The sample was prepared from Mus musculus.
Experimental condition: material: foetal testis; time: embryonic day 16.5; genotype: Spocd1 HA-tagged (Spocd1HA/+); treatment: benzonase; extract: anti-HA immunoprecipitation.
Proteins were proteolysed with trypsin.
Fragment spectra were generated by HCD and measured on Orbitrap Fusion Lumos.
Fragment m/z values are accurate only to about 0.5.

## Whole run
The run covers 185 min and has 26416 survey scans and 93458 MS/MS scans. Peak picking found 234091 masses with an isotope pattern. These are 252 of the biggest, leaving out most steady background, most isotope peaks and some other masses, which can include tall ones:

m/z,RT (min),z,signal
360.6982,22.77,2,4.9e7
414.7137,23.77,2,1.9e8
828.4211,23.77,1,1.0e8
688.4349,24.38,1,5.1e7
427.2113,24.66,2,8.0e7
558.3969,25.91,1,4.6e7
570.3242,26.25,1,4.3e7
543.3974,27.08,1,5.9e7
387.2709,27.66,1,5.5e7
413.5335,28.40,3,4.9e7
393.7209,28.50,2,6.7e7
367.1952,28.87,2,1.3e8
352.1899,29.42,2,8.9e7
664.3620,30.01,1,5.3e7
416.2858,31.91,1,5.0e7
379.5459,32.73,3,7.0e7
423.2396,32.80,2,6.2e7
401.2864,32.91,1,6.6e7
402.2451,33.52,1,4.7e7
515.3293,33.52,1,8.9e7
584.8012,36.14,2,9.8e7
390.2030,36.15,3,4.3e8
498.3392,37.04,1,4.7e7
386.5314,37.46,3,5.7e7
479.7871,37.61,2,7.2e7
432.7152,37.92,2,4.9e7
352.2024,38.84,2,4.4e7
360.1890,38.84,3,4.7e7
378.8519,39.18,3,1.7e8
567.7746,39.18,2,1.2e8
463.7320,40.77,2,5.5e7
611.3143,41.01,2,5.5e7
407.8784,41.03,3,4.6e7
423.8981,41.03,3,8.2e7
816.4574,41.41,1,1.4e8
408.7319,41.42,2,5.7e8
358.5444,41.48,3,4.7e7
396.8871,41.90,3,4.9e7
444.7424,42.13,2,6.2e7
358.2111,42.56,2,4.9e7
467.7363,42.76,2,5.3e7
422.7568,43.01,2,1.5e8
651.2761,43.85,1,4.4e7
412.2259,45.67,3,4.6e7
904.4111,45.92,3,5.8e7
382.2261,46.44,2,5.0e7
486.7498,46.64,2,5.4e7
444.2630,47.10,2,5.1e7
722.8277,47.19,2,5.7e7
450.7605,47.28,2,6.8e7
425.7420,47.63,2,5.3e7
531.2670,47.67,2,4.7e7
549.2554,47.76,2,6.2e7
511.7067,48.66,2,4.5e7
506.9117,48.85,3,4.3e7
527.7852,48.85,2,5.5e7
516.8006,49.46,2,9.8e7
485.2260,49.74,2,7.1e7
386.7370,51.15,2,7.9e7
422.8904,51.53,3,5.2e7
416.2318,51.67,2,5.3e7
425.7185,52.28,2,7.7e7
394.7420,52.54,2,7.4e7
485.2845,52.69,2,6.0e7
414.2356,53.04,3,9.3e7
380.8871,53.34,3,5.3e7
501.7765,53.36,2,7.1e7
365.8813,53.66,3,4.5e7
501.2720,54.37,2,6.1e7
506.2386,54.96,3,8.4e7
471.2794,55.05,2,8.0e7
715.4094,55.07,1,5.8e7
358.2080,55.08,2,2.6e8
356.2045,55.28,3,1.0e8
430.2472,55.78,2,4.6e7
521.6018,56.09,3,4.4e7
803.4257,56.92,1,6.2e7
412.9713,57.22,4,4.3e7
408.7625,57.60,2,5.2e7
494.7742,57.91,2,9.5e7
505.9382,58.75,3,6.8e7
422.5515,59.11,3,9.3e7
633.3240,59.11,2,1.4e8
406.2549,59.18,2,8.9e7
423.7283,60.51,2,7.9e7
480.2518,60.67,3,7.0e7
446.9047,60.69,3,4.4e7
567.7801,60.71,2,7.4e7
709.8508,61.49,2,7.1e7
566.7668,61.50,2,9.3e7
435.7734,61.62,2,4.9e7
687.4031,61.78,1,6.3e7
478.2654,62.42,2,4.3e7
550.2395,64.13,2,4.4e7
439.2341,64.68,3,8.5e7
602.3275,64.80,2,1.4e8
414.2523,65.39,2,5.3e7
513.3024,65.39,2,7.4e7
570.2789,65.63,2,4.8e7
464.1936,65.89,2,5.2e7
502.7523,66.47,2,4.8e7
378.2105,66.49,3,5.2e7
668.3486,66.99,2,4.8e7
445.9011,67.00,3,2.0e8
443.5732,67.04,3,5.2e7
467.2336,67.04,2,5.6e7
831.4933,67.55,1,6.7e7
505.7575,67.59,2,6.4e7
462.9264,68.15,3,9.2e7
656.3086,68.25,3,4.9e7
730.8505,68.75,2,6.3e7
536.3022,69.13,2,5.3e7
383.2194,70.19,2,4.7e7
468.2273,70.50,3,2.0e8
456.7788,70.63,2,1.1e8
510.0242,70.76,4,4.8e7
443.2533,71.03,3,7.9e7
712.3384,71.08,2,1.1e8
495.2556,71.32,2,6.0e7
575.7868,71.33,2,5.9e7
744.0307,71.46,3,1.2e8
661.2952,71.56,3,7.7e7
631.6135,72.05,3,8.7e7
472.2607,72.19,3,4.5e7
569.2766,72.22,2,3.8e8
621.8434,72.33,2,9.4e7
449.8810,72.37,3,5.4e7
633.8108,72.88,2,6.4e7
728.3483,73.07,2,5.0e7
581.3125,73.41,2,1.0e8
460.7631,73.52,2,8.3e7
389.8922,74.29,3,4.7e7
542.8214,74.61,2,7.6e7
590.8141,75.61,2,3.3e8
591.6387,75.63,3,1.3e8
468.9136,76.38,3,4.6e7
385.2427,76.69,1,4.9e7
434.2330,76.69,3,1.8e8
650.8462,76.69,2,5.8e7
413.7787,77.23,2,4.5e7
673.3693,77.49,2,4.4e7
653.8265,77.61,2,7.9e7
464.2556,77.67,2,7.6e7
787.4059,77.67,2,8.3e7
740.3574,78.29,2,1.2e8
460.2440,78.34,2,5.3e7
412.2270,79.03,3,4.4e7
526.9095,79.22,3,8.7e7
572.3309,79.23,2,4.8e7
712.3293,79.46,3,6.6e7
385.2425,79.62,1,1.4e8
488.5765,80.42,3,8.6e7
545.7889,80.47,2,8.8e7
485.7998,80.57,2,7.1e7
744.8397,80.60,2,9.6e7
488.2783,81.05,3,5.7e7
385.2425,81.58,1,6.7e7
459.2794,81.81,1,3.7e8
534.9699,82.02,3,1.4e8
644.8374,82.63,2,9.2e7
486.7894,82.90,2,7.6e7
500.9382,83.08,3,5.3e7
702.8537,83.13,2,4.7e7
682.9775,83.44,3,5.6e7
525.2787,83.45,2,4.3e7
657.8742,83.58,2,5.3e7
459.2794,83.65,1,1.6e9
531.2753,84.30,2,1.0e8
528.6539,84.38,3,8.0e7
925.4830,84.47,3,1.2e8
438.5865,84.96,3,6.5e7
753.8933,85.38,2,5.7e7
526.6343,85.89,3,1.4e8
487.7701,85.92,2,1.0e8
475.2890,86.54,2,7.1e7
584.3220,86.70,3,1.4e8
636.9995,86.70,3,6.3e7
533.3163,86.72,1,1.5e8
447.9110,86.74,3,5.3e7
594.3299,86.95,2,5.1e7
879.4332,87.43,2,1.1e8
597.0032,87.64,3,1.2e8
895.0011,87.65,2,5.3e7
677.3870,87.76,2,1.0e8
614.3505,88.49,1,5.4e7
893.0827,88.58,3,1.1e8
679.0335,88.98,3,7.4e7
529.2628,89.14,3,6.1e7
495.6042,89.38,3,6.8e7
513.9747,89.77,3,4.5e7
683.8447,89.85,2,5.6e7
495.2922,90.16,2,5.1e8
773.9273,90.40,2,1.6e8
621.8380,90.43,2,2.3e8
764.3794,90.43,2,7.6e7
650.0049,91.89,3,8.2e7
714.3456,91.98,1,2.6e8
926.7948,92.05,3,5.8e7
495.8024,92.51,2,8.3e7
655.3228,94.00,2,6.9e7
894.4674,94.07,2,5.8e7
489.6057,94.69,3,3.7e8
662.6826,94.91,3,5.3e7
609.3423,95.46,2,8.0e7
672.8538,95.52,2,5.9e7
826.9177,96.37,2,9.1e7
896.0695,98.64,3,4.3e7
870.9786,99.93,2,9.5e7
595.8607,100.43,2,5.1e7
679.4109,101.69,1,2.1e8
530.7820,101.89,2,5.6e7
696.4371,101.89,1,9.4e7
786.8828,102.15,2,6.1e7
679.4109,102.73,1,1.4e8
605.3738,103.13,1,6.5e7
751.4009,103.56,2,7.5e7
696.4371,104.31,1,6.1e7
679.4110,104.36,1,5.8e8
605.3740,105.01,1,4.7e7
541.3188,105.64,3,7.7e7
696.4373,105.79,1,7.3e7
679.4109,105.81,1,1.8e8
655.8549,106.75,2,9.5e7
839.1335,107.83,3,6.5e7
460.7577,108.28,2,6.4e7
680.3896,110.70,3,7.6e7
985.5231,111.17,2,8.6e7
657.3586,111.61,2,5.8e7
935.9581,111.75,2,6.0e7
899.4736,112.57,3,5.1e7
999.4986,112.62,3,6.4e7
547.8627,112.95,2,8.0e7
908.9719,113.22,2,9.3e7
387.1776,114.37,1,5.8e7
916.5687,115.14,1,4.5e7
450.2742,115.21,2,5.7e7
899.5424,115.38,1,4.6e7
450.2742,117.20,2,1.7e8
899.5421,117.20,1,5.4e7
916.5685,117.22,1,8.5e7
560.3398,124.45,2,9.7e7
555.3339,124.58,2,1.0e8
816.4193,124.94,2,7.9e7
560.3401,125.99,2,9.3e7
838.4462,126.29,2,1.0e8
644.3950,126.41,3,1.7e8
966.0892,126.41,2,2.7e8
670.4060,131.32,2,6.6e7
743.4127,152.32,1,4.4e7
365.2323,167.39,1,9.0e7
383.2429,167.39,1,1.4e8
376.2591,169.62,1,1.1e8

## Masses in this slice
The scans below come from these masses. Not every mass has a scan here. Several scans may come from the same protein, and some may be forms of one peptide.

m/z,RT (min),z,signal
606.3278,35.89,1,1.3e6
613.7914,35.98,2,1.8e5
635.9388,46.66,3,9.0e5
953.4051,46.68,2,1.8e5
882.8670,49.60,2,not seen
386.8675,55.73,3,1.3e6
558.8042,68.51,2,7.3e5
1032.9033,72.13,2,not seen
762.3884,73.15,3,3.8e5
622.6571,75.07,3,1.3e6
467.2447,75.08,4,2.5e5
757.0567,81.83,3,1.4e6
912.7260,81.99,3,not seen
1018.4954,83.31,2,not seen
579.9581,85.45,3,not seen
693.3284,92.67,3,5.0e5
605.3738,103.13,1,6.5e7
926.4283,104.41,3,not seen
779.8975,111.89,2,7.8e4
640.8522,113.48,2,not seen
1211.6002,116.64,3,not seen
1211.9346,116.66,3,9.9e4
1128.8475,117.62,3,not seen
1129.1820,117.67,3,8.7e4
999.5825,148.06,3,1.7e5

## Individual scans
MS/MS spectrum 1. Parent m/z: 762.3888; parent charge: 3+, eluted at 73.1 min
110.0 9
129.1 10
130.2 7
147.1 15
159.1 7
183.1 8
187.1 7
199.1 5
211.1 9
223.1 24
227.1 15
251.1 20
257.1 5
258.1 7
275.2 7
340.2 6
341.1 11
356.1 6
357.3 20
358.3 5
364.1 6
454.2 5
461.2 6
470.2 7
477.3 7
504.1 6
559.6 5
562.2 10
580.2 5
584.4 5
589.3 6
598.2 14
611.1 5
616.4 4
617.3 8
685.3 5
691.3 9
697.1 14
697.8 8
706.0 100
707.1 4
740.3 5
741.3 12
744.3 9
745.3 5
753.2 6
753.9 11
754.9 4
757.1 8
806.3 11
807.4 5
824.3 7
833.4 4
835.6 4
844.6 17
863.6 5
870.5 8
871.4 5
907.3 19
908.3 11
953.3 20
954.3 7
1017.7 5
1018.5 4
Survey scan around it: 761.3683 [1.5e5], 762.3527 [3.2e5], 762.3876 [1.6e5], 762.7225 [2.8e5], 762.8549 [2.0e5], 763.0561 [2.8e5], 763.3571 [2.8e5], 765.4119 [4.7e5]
Annotated peaks:
- 147.1: y1 +K
- 357.3: y3 +PL
- 470.2: y4 +L
- 870.5: y8
- 251.1: b2 +HI
- 598.2: b5 +MSE
- 824.3: b7 +PE
- 953.3: b8 +E
- 477.3: b8++
- 584.4: b10++ +IT
- 129.1: y1-H2O
- 340.2: y3-NH3
- 364.1: b3-H2O
- 580.2: b5-H2O
- 806.3: b7-H2O
- 223.1: a2
- 844.6: y15++ or b15++
- 110.0: imm H
- 358.3: y3 isotope
- 807.4: b7-H2O isotope
- 871.4: y8 isotope
- 954.3: b8 isotope
Interpretation: HIMSEPEEITTM[+15.9949]SGQKLPLK
Reliability: 0.99

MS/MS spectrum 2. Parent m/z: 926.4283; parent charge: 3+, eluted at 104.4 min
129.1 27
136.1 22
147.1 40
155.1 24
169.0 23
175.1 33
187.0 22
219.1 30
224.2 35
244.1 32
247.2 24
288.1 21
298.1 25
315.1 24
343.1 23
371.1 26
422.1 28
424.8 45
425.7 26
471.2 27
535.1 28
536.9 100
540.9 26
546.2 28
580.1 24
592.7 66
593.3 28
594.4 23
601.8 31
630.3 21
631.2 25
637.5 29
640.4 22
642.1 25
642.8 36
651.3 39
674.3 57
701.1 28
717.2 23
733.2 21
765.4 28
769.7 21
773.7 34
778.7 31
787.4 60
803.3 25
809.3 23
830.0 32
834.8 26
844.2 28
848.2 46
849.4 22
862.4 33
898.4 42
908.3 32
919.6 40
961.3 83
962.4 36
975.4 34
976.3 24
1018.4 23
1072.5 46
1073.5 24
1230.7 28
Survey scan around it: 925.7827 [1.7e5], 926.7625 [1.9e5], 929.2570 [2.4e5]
Annotated peaks:
- 175.1: y1 +R
- 546.2: y5
- 674.3: y6 +Q
- 787.4: y7 +I
- 975.4: y9 +GM
- 1072.5: y10 +P
- 536.9: y10++
- 219.1: b2 +SM
- 471.2: b4 +DH
- 733.2: b6 +FD
- 848.2: b7 +D
- 424.8: b7++
- 961.3: b8 +I
- 1018.4: b9 +G
- 601.8: b11++ +PS
- 651.3: b12++ +V
- 701.1: b13++ +V
- 765.4: b14-H2O++
- 849.4: b7 isotope
- 962.4: b8 isotope
- 976.3: y9 isotope
- 1073.5: y10 isotope
Interpretation: SMDHFDDIGPSVVM[+15.9949]ASPGMIQNGLSR
Reliability: 0.99

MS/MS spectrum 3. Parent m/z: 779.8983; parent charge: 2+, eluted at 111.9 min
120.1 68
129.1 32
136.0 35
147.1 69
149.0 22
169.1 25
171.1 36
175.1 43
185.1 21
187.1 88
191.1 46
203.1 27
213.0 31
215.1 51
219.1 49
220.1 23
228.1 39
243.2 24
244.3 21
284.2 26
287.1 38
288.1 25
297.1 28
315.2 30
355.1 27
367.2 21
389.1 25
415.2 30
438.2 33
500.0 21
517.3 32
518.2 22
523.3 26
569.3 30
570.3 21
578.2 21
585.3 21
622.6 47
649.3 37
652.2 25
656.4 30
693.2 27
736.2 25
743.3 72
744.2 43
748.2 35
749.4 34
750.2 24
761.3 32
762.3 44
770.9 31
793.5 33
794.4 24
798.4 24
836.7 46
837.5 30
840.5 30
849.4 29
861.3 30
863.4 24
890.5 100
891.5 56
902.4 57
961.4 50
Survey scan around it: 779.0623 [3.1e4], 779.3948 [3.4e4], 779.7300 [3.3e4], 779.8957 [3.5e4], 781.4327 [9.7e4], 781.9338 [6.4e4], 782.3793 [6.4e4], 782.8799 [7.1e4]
Annotated peaks:
- 175.1: y1 +R
- 569.3: y5
- 656.4: y6 +S
- 743.3: y7 +S
- 890.5: y8 +F
- 961.4: y9 +A
- 228.1: b2 +[+42.0106]-AN
- 315.2: b3 +S
- 297.1: b3-H2O
- 652.2: b7-NH3
- 798.4: b8-H2O
- 287.1: a3
- 770.9: precursor-H2O++
- 120.1: imm F
- 744.2: y7 isotope
- 891.5: y8 isotope
Interpretation: [+42.0106]-ANSPDAAFSSPALLR
Reliability: 0.99

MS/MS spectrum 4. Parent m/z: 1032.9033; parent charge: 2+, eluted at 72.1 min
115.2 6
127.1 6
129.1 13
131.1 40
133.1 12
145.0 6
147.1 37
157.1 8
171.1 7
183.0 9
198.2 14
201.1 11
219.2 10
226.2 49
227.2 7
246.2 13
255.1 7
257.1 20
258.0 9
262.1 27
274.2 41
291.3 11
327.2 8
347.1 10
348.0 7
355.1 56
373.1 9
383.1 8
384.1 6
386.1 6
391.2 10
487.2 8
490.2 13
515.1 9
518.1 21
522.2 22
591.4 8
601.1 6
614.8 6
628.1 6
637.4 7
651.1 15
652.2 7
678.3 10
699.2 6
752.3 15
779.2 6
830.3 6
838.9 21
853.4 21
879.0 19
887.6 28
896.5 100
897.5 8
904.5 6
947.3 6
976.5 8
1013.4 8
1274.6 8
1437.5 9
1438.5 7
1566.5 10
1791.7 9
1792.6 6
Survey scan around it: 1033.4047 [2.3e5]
Annotated peaks:
- 147.1: y1 +K
- 262.1: y2 +D
- 391.2: y3 +E
- 522.2: y4 +M
- 651.1: y5 +E
- 752.3: y6 +T
- 853.4: y7 +T
- 1013.4: y8 +C[+57.0215]
- 1274.6: y10 +TC[+57.0215]
- 1437.5: y11 +Y
- 1566.5: y12 +E
- 1791.7: y14 +PQ
- 896.5: y14++
- 976.5: y15++ +C[+57.0215]
- 274.2: b2 +IC[+57.0215]
- 129.1: y1-H2O
- 373.1: y3-H2O
- 838.9: y13-H2O++
- 257.1: b2-NH3
- 246.2: a2
- 652.2: y5 isotope
- 1438.5: y11 isotope
- 1792.6: y14 isotope
Interpretation: IC[+57.0215]PQEYTC[+57.0215]C[+57.0215]TTEMEDK
Reliability: 0.99

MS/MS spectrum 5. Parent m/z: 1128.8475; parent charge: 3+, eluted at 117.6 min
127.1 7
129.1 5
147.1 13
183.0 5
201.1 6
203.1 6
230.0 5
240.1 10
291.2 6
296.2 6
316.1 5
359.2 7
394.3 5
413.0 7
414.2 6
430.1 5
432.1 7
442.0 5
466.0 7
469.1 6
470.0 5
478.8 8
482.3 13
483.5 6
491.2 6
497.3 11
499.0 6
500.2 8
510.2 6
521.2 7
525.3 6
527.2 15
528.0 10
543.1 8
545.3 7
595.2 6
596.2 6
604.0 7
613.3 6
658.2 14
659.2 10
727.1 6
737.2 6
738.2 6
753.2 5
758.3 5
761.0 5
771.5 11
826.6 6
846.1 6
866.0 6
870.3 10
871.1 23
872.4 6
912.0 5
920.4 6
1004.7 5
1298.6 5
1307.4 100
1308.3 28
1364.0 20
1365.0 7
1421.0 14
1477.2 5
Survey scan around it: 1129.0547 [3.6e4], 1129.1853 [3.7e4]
Annotated peaks:
- 359.2: y3 +PSR
- 604.0: y10++
- 870.3: y15++
- 1307.4: y23++
- 1364.0: y24++ +L
- 432.1: b5
- 545.3: b6 +L
- 658.2: b7 +I
- 771.5: b8 +L
- 497.3: y4-H2O
- 527.2: b6-H2O
Interpretation: DGDGSLILPSEDAVC[+57.0215]DC[+57.0215]SAQSLASC[+57.0215]FIRPSR as its M+1 isotope
Reliability: 0.40
Other possibilities: DGDGSLILPSEDAVC[+57.0215]DC[+57.0215]SAQ[+0.9840]SLASC[+57.0215]FIRPSR [0.15]

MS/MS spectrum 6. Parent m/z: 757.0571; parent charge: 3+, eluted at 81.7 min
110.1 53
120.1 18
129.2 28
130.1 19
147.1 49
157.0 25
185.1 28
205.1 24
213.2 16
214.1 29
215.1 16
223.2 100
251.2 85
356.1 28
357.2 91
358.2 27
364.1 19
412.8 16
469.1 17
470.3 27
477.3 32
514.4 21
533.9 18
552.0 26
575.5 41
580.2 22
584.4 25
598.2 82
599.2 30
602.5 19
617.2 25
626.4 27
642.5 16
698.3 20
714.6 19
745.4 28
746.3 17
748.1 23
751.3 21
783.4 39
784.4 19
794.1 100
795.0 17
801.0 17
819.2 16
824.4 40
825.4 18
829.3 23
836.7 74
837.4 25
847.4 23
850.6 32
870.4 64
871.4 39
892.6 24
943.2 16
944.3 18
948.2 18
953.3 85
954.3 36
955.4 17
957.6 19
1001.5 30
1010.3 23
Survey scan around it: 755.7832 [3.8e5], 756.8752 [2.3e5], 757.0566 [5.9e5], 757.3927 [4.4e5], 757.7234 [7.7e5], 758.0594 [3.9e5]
Against scan 1, the neutral mass is about 16.00 Da lighter. Shared peaks include that scan's b7, b8, b8++, b10++, y1, y3, y4 and y8.
Annotated peaks:
- 147.1: y1 +K
- 357.2: y3 +PL
- 470.3: y4 +L
- 783.4: y7 +GQK
- 870.4: y8 +S
- 1001.5: y9 +M
- 552.0: y10++ +T
- 602.5: y11++ +T
- 944.3: y17++
- 1010.3: y18++ +M
- 251.2: b2 +HI
- 469.1: b4 +MS
- 598.2: b5 +E
- 824.4: b7 +PE
- 412.8: b7++
- 953.3: b8 +E
- 477.3: b8++
- 533.9: b9++ +I
- 584.4: b10++ +T
- 364.1: b3-H2O
- 580.2: b5-H2O
- 575.5: b10-H2O++
- 223.2: a2
- 836.7: y15++ or b15++
- 751.3: precursor-H2O+++
- 110.1: imm H
- 358.2: y3 isotope
- 599.2: b5 isotope
- 784.4: y7 isotope
- 825.4: b7 isotope
- 871.4: y8 isotope
- 954.3: b8 isotope
Interpretation: HIMSEPEEITTMSGQKLPLK
Reliability: 0.99

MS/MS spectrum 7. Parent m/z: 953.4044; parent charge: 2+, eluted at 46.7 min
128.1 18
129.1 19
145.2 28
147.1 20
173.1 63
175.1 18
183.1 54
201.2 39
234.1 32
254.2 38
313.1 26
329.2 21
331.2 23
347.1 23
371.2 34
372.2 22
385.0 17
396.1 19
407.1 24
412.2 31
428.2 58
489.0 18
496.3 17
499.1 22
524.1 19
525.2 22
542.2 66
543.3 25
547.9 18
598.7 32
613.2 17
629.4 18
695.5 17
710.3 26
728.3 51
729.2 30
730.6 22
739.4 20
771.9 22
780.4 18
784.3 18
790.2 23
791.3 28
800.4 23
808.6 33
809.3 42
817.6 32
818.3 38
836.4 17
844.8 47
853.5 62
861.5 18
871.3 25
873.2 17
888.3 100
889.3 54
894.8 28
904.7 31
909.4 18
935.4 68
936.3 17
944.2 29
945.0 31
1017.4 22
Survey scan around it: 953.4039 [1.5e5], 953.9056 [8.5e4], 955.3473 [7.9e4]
Annotated peaks:
- 147.1: y1 +K
- 234.1: y2 +S
- 371.2: y3 +H
- 428.2: y4 +G
- 542.2: y5 +N
- 728.3: y6 +W
- 888.3: y7 +C[+57.0215]
- 1017.4: y8 +E
- 695.5: y11++ +NEE
- 818.3: y14++ +GTS
- 853.5: y15++ +A
- 201.2: b2 +VT
- 329.2: b4 +AG
- 129.1: y1-H2O
- 525.2: y5-NH3
- 710.3: y6-H2O
- 183.1: b2-H2O
- 254.2: b3-H2O
- 412.2: b5-H2O
- 499.1: b6-H2O
- 613.2: b7-H2O
- 173.1: a2
- 871.3: y7-NH3 or b9-H2O
- 944.2: precursor-H2O++
- 543.3: y5 isotope
- 729.2: y6 isotope
Interpretation: VTAGTSNEEEC[+57.0215]WNGHSK
Reliability: 0.99

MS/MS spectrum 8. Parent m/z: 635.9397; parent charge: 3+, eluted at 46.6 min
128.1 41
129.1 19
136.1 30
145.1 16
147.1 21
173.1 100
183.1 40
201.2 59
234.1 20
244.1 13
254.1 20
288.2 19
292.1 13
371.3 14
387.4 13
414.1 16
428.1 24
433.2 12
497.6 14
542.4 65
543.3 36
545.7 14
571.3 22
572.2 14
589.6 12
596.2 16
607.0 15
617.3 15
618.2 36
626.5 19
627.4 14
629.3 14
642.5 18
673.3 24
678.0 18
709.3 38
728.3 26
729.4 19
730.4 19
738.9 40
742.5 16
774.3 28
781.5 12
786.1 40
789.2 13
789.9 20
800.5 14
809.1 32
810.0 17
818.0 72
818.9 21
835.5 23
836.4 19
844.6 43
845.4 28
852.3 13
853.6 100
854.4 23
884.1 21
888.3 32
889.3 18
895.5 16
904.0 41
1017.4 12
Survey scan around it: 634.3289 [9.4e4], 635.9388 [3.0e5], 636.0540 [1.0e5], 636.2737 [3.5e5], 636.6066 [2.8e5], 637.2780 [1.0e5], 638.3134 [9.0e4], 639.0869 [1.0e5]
The same neutral mass as scan 7, at another charge and at about the same time. Shared peaks include scan 7's y2, y3, y4, y6, y7, y8, y14++ and y15++.
Annotated peaks:
- 147.1: y1 +K
- 234.1: y2 +S
- 371.3: y3 +H
- 428.1: y4 +G
- 728.3: y6 +WN
- 888.3: y7 +C[+57.0215]
- 1017.4: y8 +E
- 738.9: y12++
- 789.2: y13++ +T
- 818.0: y14++ +G
- 853.6: y15++ +A
- 904.0: y16++ +T
- 201.2: b2 +VT
- 183.1: b2-H2O
- 254.1: b3-H2O
- 173.1: a2
- 244.1: a3
Interpretation: VTAGTSNEEEC[+57.0215]WNGHSK
Reliability: 0.99

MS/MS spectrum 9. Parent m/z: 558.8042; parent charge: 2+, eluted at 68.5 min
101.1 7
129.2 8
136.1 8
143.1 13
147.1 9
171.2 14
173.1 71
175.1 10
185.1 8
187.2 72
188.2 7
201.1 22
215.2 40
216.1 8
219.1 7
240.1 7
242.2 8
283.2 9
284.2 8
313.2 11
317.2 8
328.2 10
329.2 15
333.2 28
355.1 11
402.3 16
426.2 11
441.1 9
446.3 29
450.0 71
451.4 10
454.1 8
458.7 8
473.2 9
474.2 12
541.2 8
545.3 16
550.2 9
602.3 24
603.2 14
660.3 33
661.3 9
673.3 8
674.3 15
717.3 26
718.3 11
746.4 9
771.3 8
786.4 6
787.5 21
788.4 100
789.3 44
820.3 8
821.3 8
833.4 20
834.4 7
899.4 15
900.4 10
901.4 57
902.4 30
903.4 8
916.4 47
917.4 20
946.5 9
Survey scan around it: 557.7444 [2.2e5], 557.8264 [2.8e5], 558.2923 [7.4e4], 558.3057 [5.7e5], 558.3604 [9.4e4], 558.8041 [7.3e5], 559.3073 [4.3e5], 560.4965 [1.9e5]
Annotated peaks: nothing assigned
Interpretation: no reliable match

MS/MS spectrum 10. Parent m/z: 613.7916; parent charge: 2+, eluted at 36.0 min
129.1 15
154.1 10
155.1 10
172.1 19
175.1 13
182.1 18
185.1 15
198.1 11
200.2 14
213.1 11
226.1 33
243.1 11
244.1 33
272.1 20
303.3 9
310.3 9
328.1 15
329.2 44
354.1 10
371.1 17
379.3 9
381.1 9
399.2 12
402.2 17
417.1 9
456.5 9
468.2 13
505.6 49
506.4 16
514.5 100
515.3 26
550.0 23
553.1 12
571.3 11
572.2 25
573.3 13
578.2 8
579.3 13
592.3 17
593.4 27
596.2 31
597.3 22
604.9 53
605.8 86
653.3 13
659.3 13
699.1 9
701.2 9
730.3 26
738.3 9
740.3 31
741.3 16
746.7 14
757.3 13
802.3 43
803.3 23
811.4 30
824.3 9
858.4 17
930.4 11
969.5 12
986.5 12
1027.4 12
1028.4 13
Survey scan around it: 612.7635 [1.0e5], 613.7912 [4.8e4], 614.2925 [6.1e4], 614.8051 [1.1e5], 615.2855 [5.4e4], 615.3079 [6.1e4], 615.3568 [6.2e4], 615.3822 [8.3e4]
Annotated peaks:
- 175.1: y1 +R
- 272.1: y2 +P
- 329.2: y3 +G
- 572.2: y6 +GAD
- 701.2: y7 +E
- 802.3: y8 +T
- 930.4: y9 +Q
- 1027.4: y10 +P
- 514.5: y10++
- 200.2: b2 +QA
- 182.1: b2-H2O
- 172.1: a2
- 604.9: precursor-H2O++
- 803.3: y8 isotope
Interpretation: QAPQTEGADGPR
Reliability: 0.99

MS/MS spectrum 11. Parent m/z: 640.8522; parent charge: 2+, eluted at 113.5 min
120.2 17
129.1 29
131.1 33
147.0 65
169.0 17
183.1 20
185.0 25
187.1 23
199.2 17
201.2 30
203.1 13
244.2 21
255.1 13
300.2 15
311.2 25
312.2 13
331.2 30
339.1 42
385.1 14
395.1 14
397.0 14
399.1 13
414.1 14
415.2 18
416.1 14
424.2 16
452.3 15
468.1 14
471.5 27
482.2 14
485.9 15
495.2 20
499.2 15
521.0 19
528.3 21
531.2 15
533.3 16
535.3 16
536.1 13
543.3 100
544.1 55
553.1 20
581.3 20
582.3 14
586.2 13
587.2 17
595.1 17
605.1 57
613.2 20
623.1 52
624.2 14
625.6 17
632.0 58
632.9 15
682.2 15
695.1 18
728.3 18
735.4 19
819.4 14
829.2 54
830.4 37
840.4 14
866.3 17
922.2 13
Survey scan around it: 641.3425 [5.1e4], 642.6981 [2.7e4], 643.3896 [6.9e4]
Annotated peaks:
- 147.0: y1 +K
- 244.2: y2 +P
- 331.2: y3 +S
- 468.1: y4 +H
- 581.3: y5 +L
- 728.3: y6 +F
- 829.2: y7 +T
- 415.2: y7++
- 528.3: y9++ +LL
- 339.1: b3 +[-17.0265]-QNL
- 452.3: b4 +L
- 553.1: b5 +T
- 129.1: y1-H2O
- 535.3: b5-H2O
- 682.2: b6-H2O
- 311.2: a3
- 424.2: a4
- 632.0: precursor-H2O++
- 120.2: imm F
- 830.4: y7 isotope
Interpretation: [-17.0265]-QNLLTFLHSPK
Reliability: 0.99

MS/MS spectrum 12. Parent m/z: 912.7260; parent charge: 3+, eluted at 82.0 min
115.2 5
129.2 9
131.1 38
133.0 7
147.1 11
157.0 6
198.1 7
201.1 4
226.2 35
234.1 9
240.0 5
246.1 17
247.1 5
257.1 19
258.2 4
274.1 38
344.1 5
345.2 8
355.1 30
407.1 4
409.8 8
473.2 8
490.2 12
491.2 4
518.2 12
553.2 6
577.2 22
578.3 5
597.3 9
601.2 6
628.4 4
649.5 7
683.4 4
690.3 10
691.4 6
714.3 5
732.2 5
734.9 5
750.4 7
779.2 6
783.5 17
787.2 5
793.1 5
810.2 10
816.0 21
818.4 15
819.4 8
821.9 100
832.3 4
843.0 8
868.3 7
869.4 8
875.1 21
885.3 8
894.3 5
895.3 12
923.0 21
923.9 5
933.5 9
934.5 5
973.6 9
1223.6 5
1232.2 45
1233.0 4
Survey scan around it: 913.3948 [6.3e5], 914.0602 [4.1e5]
Relative to scan 4, the neutral mass is about 671.36 Da heavier. The peaks in common include that scan's b2 and y1. Moved by the same mass, divided by the ion's charge: scan 4's y2 to 933.5 (y8 here), y14++ to 1232.2 (y20++ here).
Annotated peaks:
- 147.1: y1 +K
- 234.1: y2 +S
- 490.2: y4 +QQ
- 577.2: y5 +S
- 690.3: y6 +L
- 818.4: y7 +K
- 409.8: y7++
- 933.5: y8 +D
- 597.3: y10++ +ME
- 843.0: y14++
- 923.0: y15++ +C[+57.0215]
- 973.6: y16++ +T
- 1232.2: y20++
- 821.9: y20+++
- 875.1: y21+++ +C[+57.0215]
- 274.1: b2 +IC[+57.0215]
- 344.1: y3-H2O
- 345.2: y3-NH3
- 473.2: y4-NH3
- 257.1: b2-NH3
- 246.1: a2
- 491.2: y4 isotope
- 578.3: y5 isotope
- 819.4: y7 isotope
- 934.5: y8 isotope
Interpretation: IC[+57.0215]PQEYTC[+57.0215]C[+57.0215]TTEMEDKLSQQSK
Reliability: 0.99

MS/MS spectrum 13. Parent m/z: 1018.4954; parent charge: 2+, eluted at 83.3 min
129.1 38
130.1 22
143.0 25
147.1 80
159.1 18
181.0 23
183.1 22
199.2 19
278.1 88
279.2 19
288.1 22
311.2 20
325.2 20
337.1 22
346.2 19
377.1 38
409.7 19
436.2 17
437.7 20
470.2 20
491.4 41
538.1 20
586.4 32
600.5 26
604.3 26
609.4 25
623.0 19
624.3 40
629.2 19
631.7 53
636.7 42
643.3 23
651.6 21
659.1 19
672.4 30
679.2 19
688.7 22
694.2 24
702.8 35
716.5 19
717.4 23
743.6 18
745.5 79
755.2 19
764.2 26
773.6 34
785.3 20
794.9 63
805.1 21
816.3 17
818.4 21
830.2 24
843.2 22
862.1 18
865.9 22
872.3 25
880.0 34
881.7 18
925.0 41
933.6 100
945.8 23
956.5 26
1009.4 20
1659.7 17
Annotated peaks:
- 147.1: y1 +K
- 278.1: y2 +M
- 377.1: y3 +V
- 604.3: y5 +LN
- 764.2: y6 +C[+57.0215]
- 785.3: y12++
- 933.6: y15++ +PTV
- 624.3: b6
- 636.7: b11++
- 773.6: b13++ +C[+57.0215]L
- 1659.7: b14 +N
- 880.0: b15++ +V
- 129.1: y1-H2O
- 586.4: y5-H2O
- 143.0: a2
- 1009.4: precursor-H2O++
Interpretation: GLPTVRPC[+57.0215]NNYC[+57.0215]LNVMK
Reliability: 0.99

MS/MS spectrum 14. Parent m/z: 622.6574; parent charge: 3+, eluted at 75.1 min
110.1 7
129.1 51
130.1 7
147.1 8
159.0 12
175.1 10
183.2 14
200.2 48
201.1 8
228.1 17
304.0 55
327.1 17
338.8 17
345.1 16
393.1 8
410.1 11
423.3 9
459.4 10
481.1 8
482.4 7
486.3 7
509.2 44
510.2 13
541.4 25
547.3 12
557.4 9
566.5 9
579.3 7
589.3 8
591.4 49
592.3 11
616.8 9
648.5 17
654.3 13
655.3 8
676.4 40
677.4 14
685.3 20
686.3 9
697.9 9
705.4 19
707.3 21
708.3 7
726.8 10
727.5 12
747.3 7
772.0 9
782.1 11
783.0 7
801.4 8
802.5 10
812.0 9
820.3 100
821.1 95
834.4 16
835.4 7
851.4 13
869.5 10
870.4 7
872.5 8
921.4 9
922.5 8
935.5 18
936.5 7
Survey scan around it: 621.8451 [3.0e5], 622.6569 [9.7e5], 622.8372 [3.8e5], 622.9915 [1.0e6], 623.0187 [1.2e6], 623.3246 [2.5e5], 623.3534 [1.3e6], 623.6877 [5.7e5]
Annotated peaks:
- 175.1: y1 +R
- 304.0: y2 +E
- 547.3: y4 +KD
- 707.3: y5 +C[+57.0215]
- 820.3: y6 +I
- 921.4: y7 +T
- 591.4: y9++ +PY
- 726.8: y12++ +SAL
- 869.5: y14++ +VW
- 228.1: b2 +KV
- 685.3: b6
- 782.1: b13++
- 200.2: a2
- 616.8: precursor-H2O+++
- 159.0: imm W
- 686.3: b6 isotope
- 708.3: y5 isotope
Interpretation: KVWSALPYTIC[+57.0215]KDER
Reliability: 0.99

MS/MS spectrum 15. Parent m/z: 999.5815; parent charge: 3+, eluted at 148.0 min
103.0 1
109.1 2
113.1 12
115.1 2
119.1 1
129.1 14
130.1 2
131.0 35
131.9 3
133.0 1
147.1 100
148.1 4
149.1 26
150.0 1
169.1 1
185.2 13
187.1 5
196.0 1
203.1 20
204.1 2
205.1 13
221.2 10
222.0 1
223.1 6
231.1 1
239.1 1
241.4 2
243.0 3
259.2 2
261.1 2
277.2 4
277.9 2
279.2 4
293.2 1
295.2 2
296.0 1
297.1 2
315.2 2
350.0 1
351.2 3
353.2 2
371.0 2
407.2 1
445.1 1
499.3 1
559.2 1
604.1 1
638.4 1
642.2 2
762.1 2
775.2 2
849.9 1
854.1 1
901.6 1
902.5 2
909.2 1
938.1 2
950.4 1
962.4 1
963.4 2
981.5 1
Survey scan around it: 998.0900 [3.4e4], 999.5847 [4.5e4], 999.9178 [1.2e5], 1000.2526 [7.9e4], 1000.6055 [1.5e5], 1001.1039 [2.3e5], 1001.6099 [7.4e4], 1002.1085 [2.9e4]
Annotated peaks: nothing assigned
Interpretation: no reliable match

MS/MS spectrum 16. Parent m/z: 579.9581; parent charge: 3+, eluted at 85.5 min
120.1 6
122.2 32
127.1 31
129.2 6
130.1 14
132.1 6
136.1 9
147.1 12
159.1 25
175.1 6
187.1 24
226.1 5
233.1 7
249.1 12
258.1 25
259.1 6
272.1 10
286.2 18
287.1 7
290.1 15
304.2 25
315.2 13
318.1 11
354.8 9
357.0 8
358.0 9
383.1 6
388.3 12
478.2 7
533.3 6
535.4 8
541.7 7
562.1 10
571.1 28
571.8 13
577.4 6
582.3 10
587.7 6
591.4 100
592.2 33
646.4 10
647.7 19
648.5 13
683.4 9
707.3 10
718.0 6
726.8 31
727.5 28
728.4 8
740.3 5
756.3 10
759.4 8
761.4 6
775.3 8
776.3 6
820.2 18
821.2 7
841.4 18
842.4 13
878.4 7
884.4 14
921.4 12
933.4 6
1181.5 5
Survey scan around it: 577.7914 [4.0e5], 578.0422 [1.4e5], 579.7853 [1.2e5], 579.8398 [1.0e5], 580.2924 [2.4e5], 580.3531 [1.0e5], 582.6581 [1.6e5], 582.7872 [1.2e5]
Relative to scan 14, this peptide measures about 128.10 Da lighter. Shared peaks include scan 14's y1, y2, y5, y7, y9++ and y12++.
Annotated peaks:
- 175.1: y1 +R
- 304.2: y2 +E
- 707.3: y5 +C[+57.0215]KD
- 921.4: y7 +TI
- 1181.5: y9 +PY
- 591.4: y9++
- 647.7: y10++ +L
- 683.4: y11++ +A
- 726.8: y12++ +S
- 286.2: b2 +VW
- 582.3: y9-H2O++
- 258.1: a2
- 820.2: y13++ or y6
- 136.1: imm Y
- 159.1: imm W
Interpretation: VWSALPYTIC[+57.0215]KDER
Reliability: 0.99

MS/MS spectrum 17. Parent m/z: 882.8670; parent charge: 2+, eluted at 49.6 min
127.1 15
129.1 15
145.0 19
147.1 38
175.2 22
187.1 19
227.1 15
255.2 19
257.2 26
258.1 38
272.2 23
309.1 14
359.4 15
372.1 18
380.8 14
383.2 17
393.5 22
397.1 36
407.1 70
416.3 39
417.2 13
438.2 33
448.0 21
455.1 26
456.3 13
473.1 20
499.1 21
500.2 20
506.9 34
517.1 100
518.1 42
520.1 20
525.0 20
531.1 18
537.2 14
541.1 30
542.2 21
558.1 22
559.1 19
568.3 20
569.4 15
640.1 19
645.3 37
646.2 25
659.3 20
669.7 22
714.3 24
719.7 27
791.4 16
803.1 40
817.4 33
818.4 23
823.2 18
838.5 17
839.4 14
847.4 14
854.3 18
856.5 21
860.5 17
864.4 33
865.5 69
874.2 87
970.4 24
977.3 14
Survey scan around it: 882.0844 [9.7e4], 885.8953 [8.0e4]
Annotated peaks:
- 175.2: y1 +R
- 272.2: y2 +P
- 359.4: y3 +S
- 416.3: y4 +G
- 531.1: y5 +D
- 659.3: y6 +Q
- 817.4: y8 +SA
- 977.3: y9 +C[+57.0215]
- 803.1: y15++
- 258.1: b2 +C[+57.0215]P
- 372.1: b3 +N
- 473.1: b4 +T
- 255.2: y2-NH3
- 455.1: b4-H2O
- 568.3: b5-H2O
- 874.2: precursor-H2O++
- 417.2: y4 isotope
Interpretation: C[+57.0215]PNTLDSC[+57.0215]SAQDGSPR
Reliability: 0.99

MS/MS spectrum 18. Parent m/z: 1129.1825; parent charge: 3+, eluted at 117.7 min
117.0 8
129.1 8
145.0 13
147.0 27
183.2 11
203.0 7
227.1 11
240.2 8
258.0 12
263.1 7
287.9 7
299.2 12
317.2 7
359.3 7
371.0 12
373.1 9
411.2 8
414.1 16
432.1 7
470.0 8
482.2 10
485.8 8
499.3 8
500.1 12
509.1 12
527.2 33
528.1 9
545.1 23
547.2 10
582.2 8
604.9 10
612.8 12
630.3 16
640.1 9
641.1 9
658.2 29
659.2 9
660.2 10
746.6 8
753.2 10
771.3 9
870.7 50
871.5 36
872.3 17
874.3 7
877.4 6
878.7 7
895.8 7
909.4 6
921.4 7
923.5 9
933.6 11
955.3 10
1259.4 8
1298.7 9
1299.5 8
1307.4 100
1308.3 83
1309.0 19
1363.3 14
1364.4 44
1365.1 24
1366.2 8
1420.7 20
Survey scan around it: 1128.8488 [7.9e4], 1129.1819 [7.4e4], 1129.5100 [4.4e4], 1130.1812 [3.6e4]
Annotated peaks:
- 359.3: y3 +PSR
- 547.2: y9++
- 870.7: y15++
- 1307.4: y23++
- 909.4: y24+++ +L
- 287.9: b3 +DGD
- 432.1: b5 +GS
- 545.1: b6 +L
- 658.2: b7 +I
- 771.3: b8 +L
- 414.1: b5-H2O
- 527.2: b6-H2O
- 753.2: b8-H2O
- 145.0: a2
- 317.2: a4
- 630.3: a7
- 528.1: b6-H2O isotope
- 659.2: b7 isotope
Interpretation: DGDGSLILPSEDAVC[+57.0215]DC[+57.0215]SAQSLASC[+57.0215]FIRPSR as its M+2 isotope
Reliability: 0.85

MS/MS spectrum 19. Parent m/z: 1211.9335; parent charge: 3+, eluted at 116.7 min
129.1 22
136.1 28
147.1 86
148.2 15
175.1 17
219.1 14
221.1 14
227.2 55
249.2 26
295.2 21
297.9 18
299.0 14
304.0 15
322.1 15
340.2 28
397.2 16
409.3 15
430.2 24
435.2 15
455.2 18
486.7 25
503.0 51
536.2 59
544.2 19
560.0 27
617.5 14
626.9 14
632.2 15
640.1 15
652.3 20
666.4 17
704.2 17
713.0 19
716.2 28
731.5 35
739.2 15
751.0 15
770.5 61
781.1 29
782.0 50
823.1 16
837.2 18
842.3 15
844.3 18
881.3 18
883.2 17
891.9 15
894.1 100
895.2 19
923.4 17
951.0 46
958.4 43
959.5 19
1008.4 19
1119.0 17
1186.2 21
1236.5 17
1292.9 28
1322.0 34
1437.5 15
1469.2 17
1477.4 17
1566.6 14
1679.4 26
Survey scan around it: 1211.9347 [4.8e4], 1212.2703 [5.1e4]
Annotated peaks:
- 175.1: y1 +R
- 435.2: y3 +FI
- 536.2: y4 +T
- 560.0: y9++
- 617.5: y10++ +D
- 781.1: y13++ +VEV
- 894.1: y15++ +PE
- 951.0: y16++ +N
- 1008.4: y17++ +N[+0.9840]
- 1186.2: y20++ +NQI
- 1236.5: y21++ +T
- 1322.0: y23++ +GL
- 1566.6: y27++
- 1679.4: y29++ +PE
- 503.0: b4
- 249.2: a2
- 731.5: y12++ or y6-NH3
- 136.1: imm Y
Interpretation: YLPEIM[+15.9949]NDGLTNQIN[+0.9840]NPEVEVDITRPDTFIR
Reliability: 0.75
Other possibilities: YLPEIM[+15.9949]NDGLTNQINN[+0.9840]PEVEVDITRPDTFIR [0.10]; YLPEIM[+15.9949]NDGLTN[+0.9840]QINNPEVEVDITRPDTFIR [0.10]

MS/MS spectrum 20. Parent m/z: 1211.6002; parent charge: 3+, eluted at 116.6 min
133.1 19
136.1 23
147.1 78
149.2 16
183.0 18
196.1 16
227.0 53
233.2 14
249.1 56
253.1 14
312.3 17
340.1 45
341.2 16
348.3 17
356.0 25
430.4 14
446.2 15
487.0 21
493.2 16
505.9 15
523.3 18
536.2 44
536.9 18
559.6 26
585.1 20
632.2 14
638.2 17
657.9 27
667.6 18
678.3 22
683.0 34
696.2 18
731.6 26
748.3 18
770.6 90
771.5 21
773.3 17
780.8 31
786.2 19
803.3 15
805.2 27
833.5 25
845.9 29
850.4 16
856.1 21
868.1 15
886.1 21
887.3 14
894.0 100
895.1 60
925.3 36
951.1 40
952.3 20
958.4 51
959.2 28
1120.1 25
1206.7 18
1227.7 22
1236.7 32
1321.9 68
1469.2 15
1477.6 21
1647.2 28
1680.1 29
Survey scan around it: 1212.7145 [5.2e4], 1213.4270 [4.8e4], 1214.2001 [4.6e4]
Annotated peaks:
- 536.2: y4
- 748.3: y6 +PD
- 731.6: y12++
- 780.8: y13++ +V
- 894.0: y15++ +PE
- 951.1: y16++ +N
- 249.1: a2
- 1477.6: a13
- 136.1: imm Y
Interpretation: YLPEIM[+15.9949]NDGLTNQINNPEVEVDITRPDTFIR
Reliability: 0.90

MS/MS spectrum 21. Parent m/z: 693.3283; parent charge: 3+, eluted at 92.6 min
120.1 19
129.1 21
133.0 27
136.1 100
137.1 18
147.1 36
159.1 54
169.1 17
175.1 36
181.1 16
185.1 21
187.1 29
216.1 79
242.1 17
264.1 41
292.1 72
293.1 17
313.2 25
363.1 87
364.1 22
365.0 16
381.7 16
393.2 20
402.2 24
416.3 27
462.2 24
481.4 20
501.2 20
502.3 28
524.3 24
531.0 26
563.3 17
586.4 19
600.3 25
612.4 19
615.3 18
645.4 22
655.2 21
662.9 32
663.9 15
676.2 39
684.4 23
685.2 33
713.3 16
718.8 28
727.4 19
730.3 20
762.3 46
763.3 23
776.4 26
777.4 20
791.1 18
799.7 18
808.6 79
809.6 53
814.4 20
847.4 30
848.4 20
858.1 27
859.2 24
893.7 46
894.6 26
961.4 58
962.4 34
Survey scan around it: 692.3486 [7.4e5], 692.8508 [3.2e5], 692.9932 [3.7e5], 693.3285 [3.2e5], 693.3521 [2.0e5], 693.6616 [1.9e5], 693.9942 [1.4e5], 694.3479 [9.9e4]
Annotated peaks:
- 175.1: y1 +R
- 416.3: y3 +KI
- 645.4: y5 +ND
- 776.4: y6 +M
- 847.4: y7 +A
- 961.4: y8 +N
- 481.4: y8++
- 531.0: y9++ +V
- 612.4: y10++ +Y
- 662.9: y11++ +T
- 808.6: y13++ +YQ
- 858.1: y14++ +V
- 893.7: y15++ +A
- 292.1: b2 +C[+57.0215]M
- 363.1: b3 +A
- 462.2: b4 +V
- 133.0: a1
- 264.1: a2
- 136.1: imm Y
- 364.1: b3 isotope
- 848.4: y7 isotope
- 962.4: y8 isotope
Interpretation: C[+57.0215]MAVYQTYVNAMNDKIR as its M+1 isotope
Reliability: 0.99

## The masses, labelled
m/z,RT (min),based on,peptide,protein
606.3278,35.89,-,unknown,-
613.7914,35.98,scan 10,QAPQTEGADGPR,Szt2
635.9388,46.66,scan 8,VTAGTSNEEEC[+57.0215]WNGHSK,Gpc6
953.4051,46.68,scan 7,VTAGTSNEEEC[+57.0215]WNGHSK,Gpc6
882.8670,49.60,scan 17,C[+57.0215]PNTLDSC[+57.0215]SAQDGSPR,Szt2
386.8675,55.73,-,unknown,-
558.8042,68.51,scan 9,unknown,-
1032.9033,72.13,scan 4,IC[+57.0215]PQEYTC[+57.0215]C[+57.0215]TTEMEDK,Gpc6
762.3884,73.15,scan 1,HIMSEPEEITTM[+15.9949]SGQKLPLK,Cpsf3
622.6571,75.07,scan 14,KVWSALPYTIC[+57.0215]KDER,Gpc6
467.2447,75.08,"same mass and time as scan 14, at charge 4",KVWSALPYTIC[+57.0215]KDER,Gpc6
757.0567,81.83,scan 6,HIMSEPEEITTMSGQKLPLK,Cpsf3
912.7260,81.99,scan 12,IC[+57.0215]PQEYTC[+57.0215]C[+57.0215]TTEMEDKLSQQSK,Gpc6
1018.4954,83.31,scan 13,GLPTVRPC[+57.0215]NNYC[+57.0215]LNVMK,Gpc6
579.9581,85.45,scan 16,VWSALPYTIC[+57.0215]KDER,Gpc6
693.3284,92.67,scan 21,C[+57.0215]MAVYQTYVNAMNDKIR as its M+1 isotope,Cpsf3
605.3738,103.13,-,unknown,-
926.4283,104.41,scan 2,SMDHFDDIGPSVVM[+15.9949]ASPGMIQNGLSR,Cpsf3
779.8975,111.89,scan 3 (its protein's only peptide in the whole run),[+42.0106]-ANSPDAAFSSPALLR,Phkb (rests on one peptide)
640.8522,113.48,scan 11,[-17.0265]-QNLLTFLHSPK,Szt2
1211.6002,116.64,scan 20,YLPEIM[+15.9949]NDGLTNQINNPEVEVDITRPDTFIR,Gpc6
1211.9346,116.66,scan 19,YLPEIM[+15.9949]NDGLTNQIN[+0.9840]NPEVEVDITRPDTFIR (site uncertain),Gpc6
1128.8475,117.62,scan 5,DGDGSLILPSEDAVC[+57.0215]DC[+57.0215]SAQSLASC[+57.0215]FIRPSR as its M+1 isotope (only a guess),"Mtcl2, if the peptide is right"
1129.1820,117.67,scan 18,DGDGSLILPSEDAVC[+57.0215]DC[+57.0215]SAQSLASC[+57.0215]FIRPSR as its M+2 isotope,Mtcl2
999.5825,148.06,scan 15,unknown,-

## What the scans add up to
- Scans 1, 2, 6 and 21: 3 peptides of Cleavage and polyadenylation specificity factor subunit 3 (Cpsf3, Q9QXK7). These scans cover residues 278-294, 313-338 and 366-385 of its 684 residues.
- Scans 4, 7, 8, 12, 13, 14, 16, 19 and 20: 7 peptides of Glypican-6 (Gpc6, Q9R087). These scans cover residues 59-80, 259-275, 397-428 and 431-461 of its 555 residues.
- Scans 10, 11 and 17: 3 peptides of KICSTOR complex protein SZT2 (Szt2, A2A9C3). These scans cover residues 1222-1233, 2242-2252 and 2338-2353 of its 3431 residues.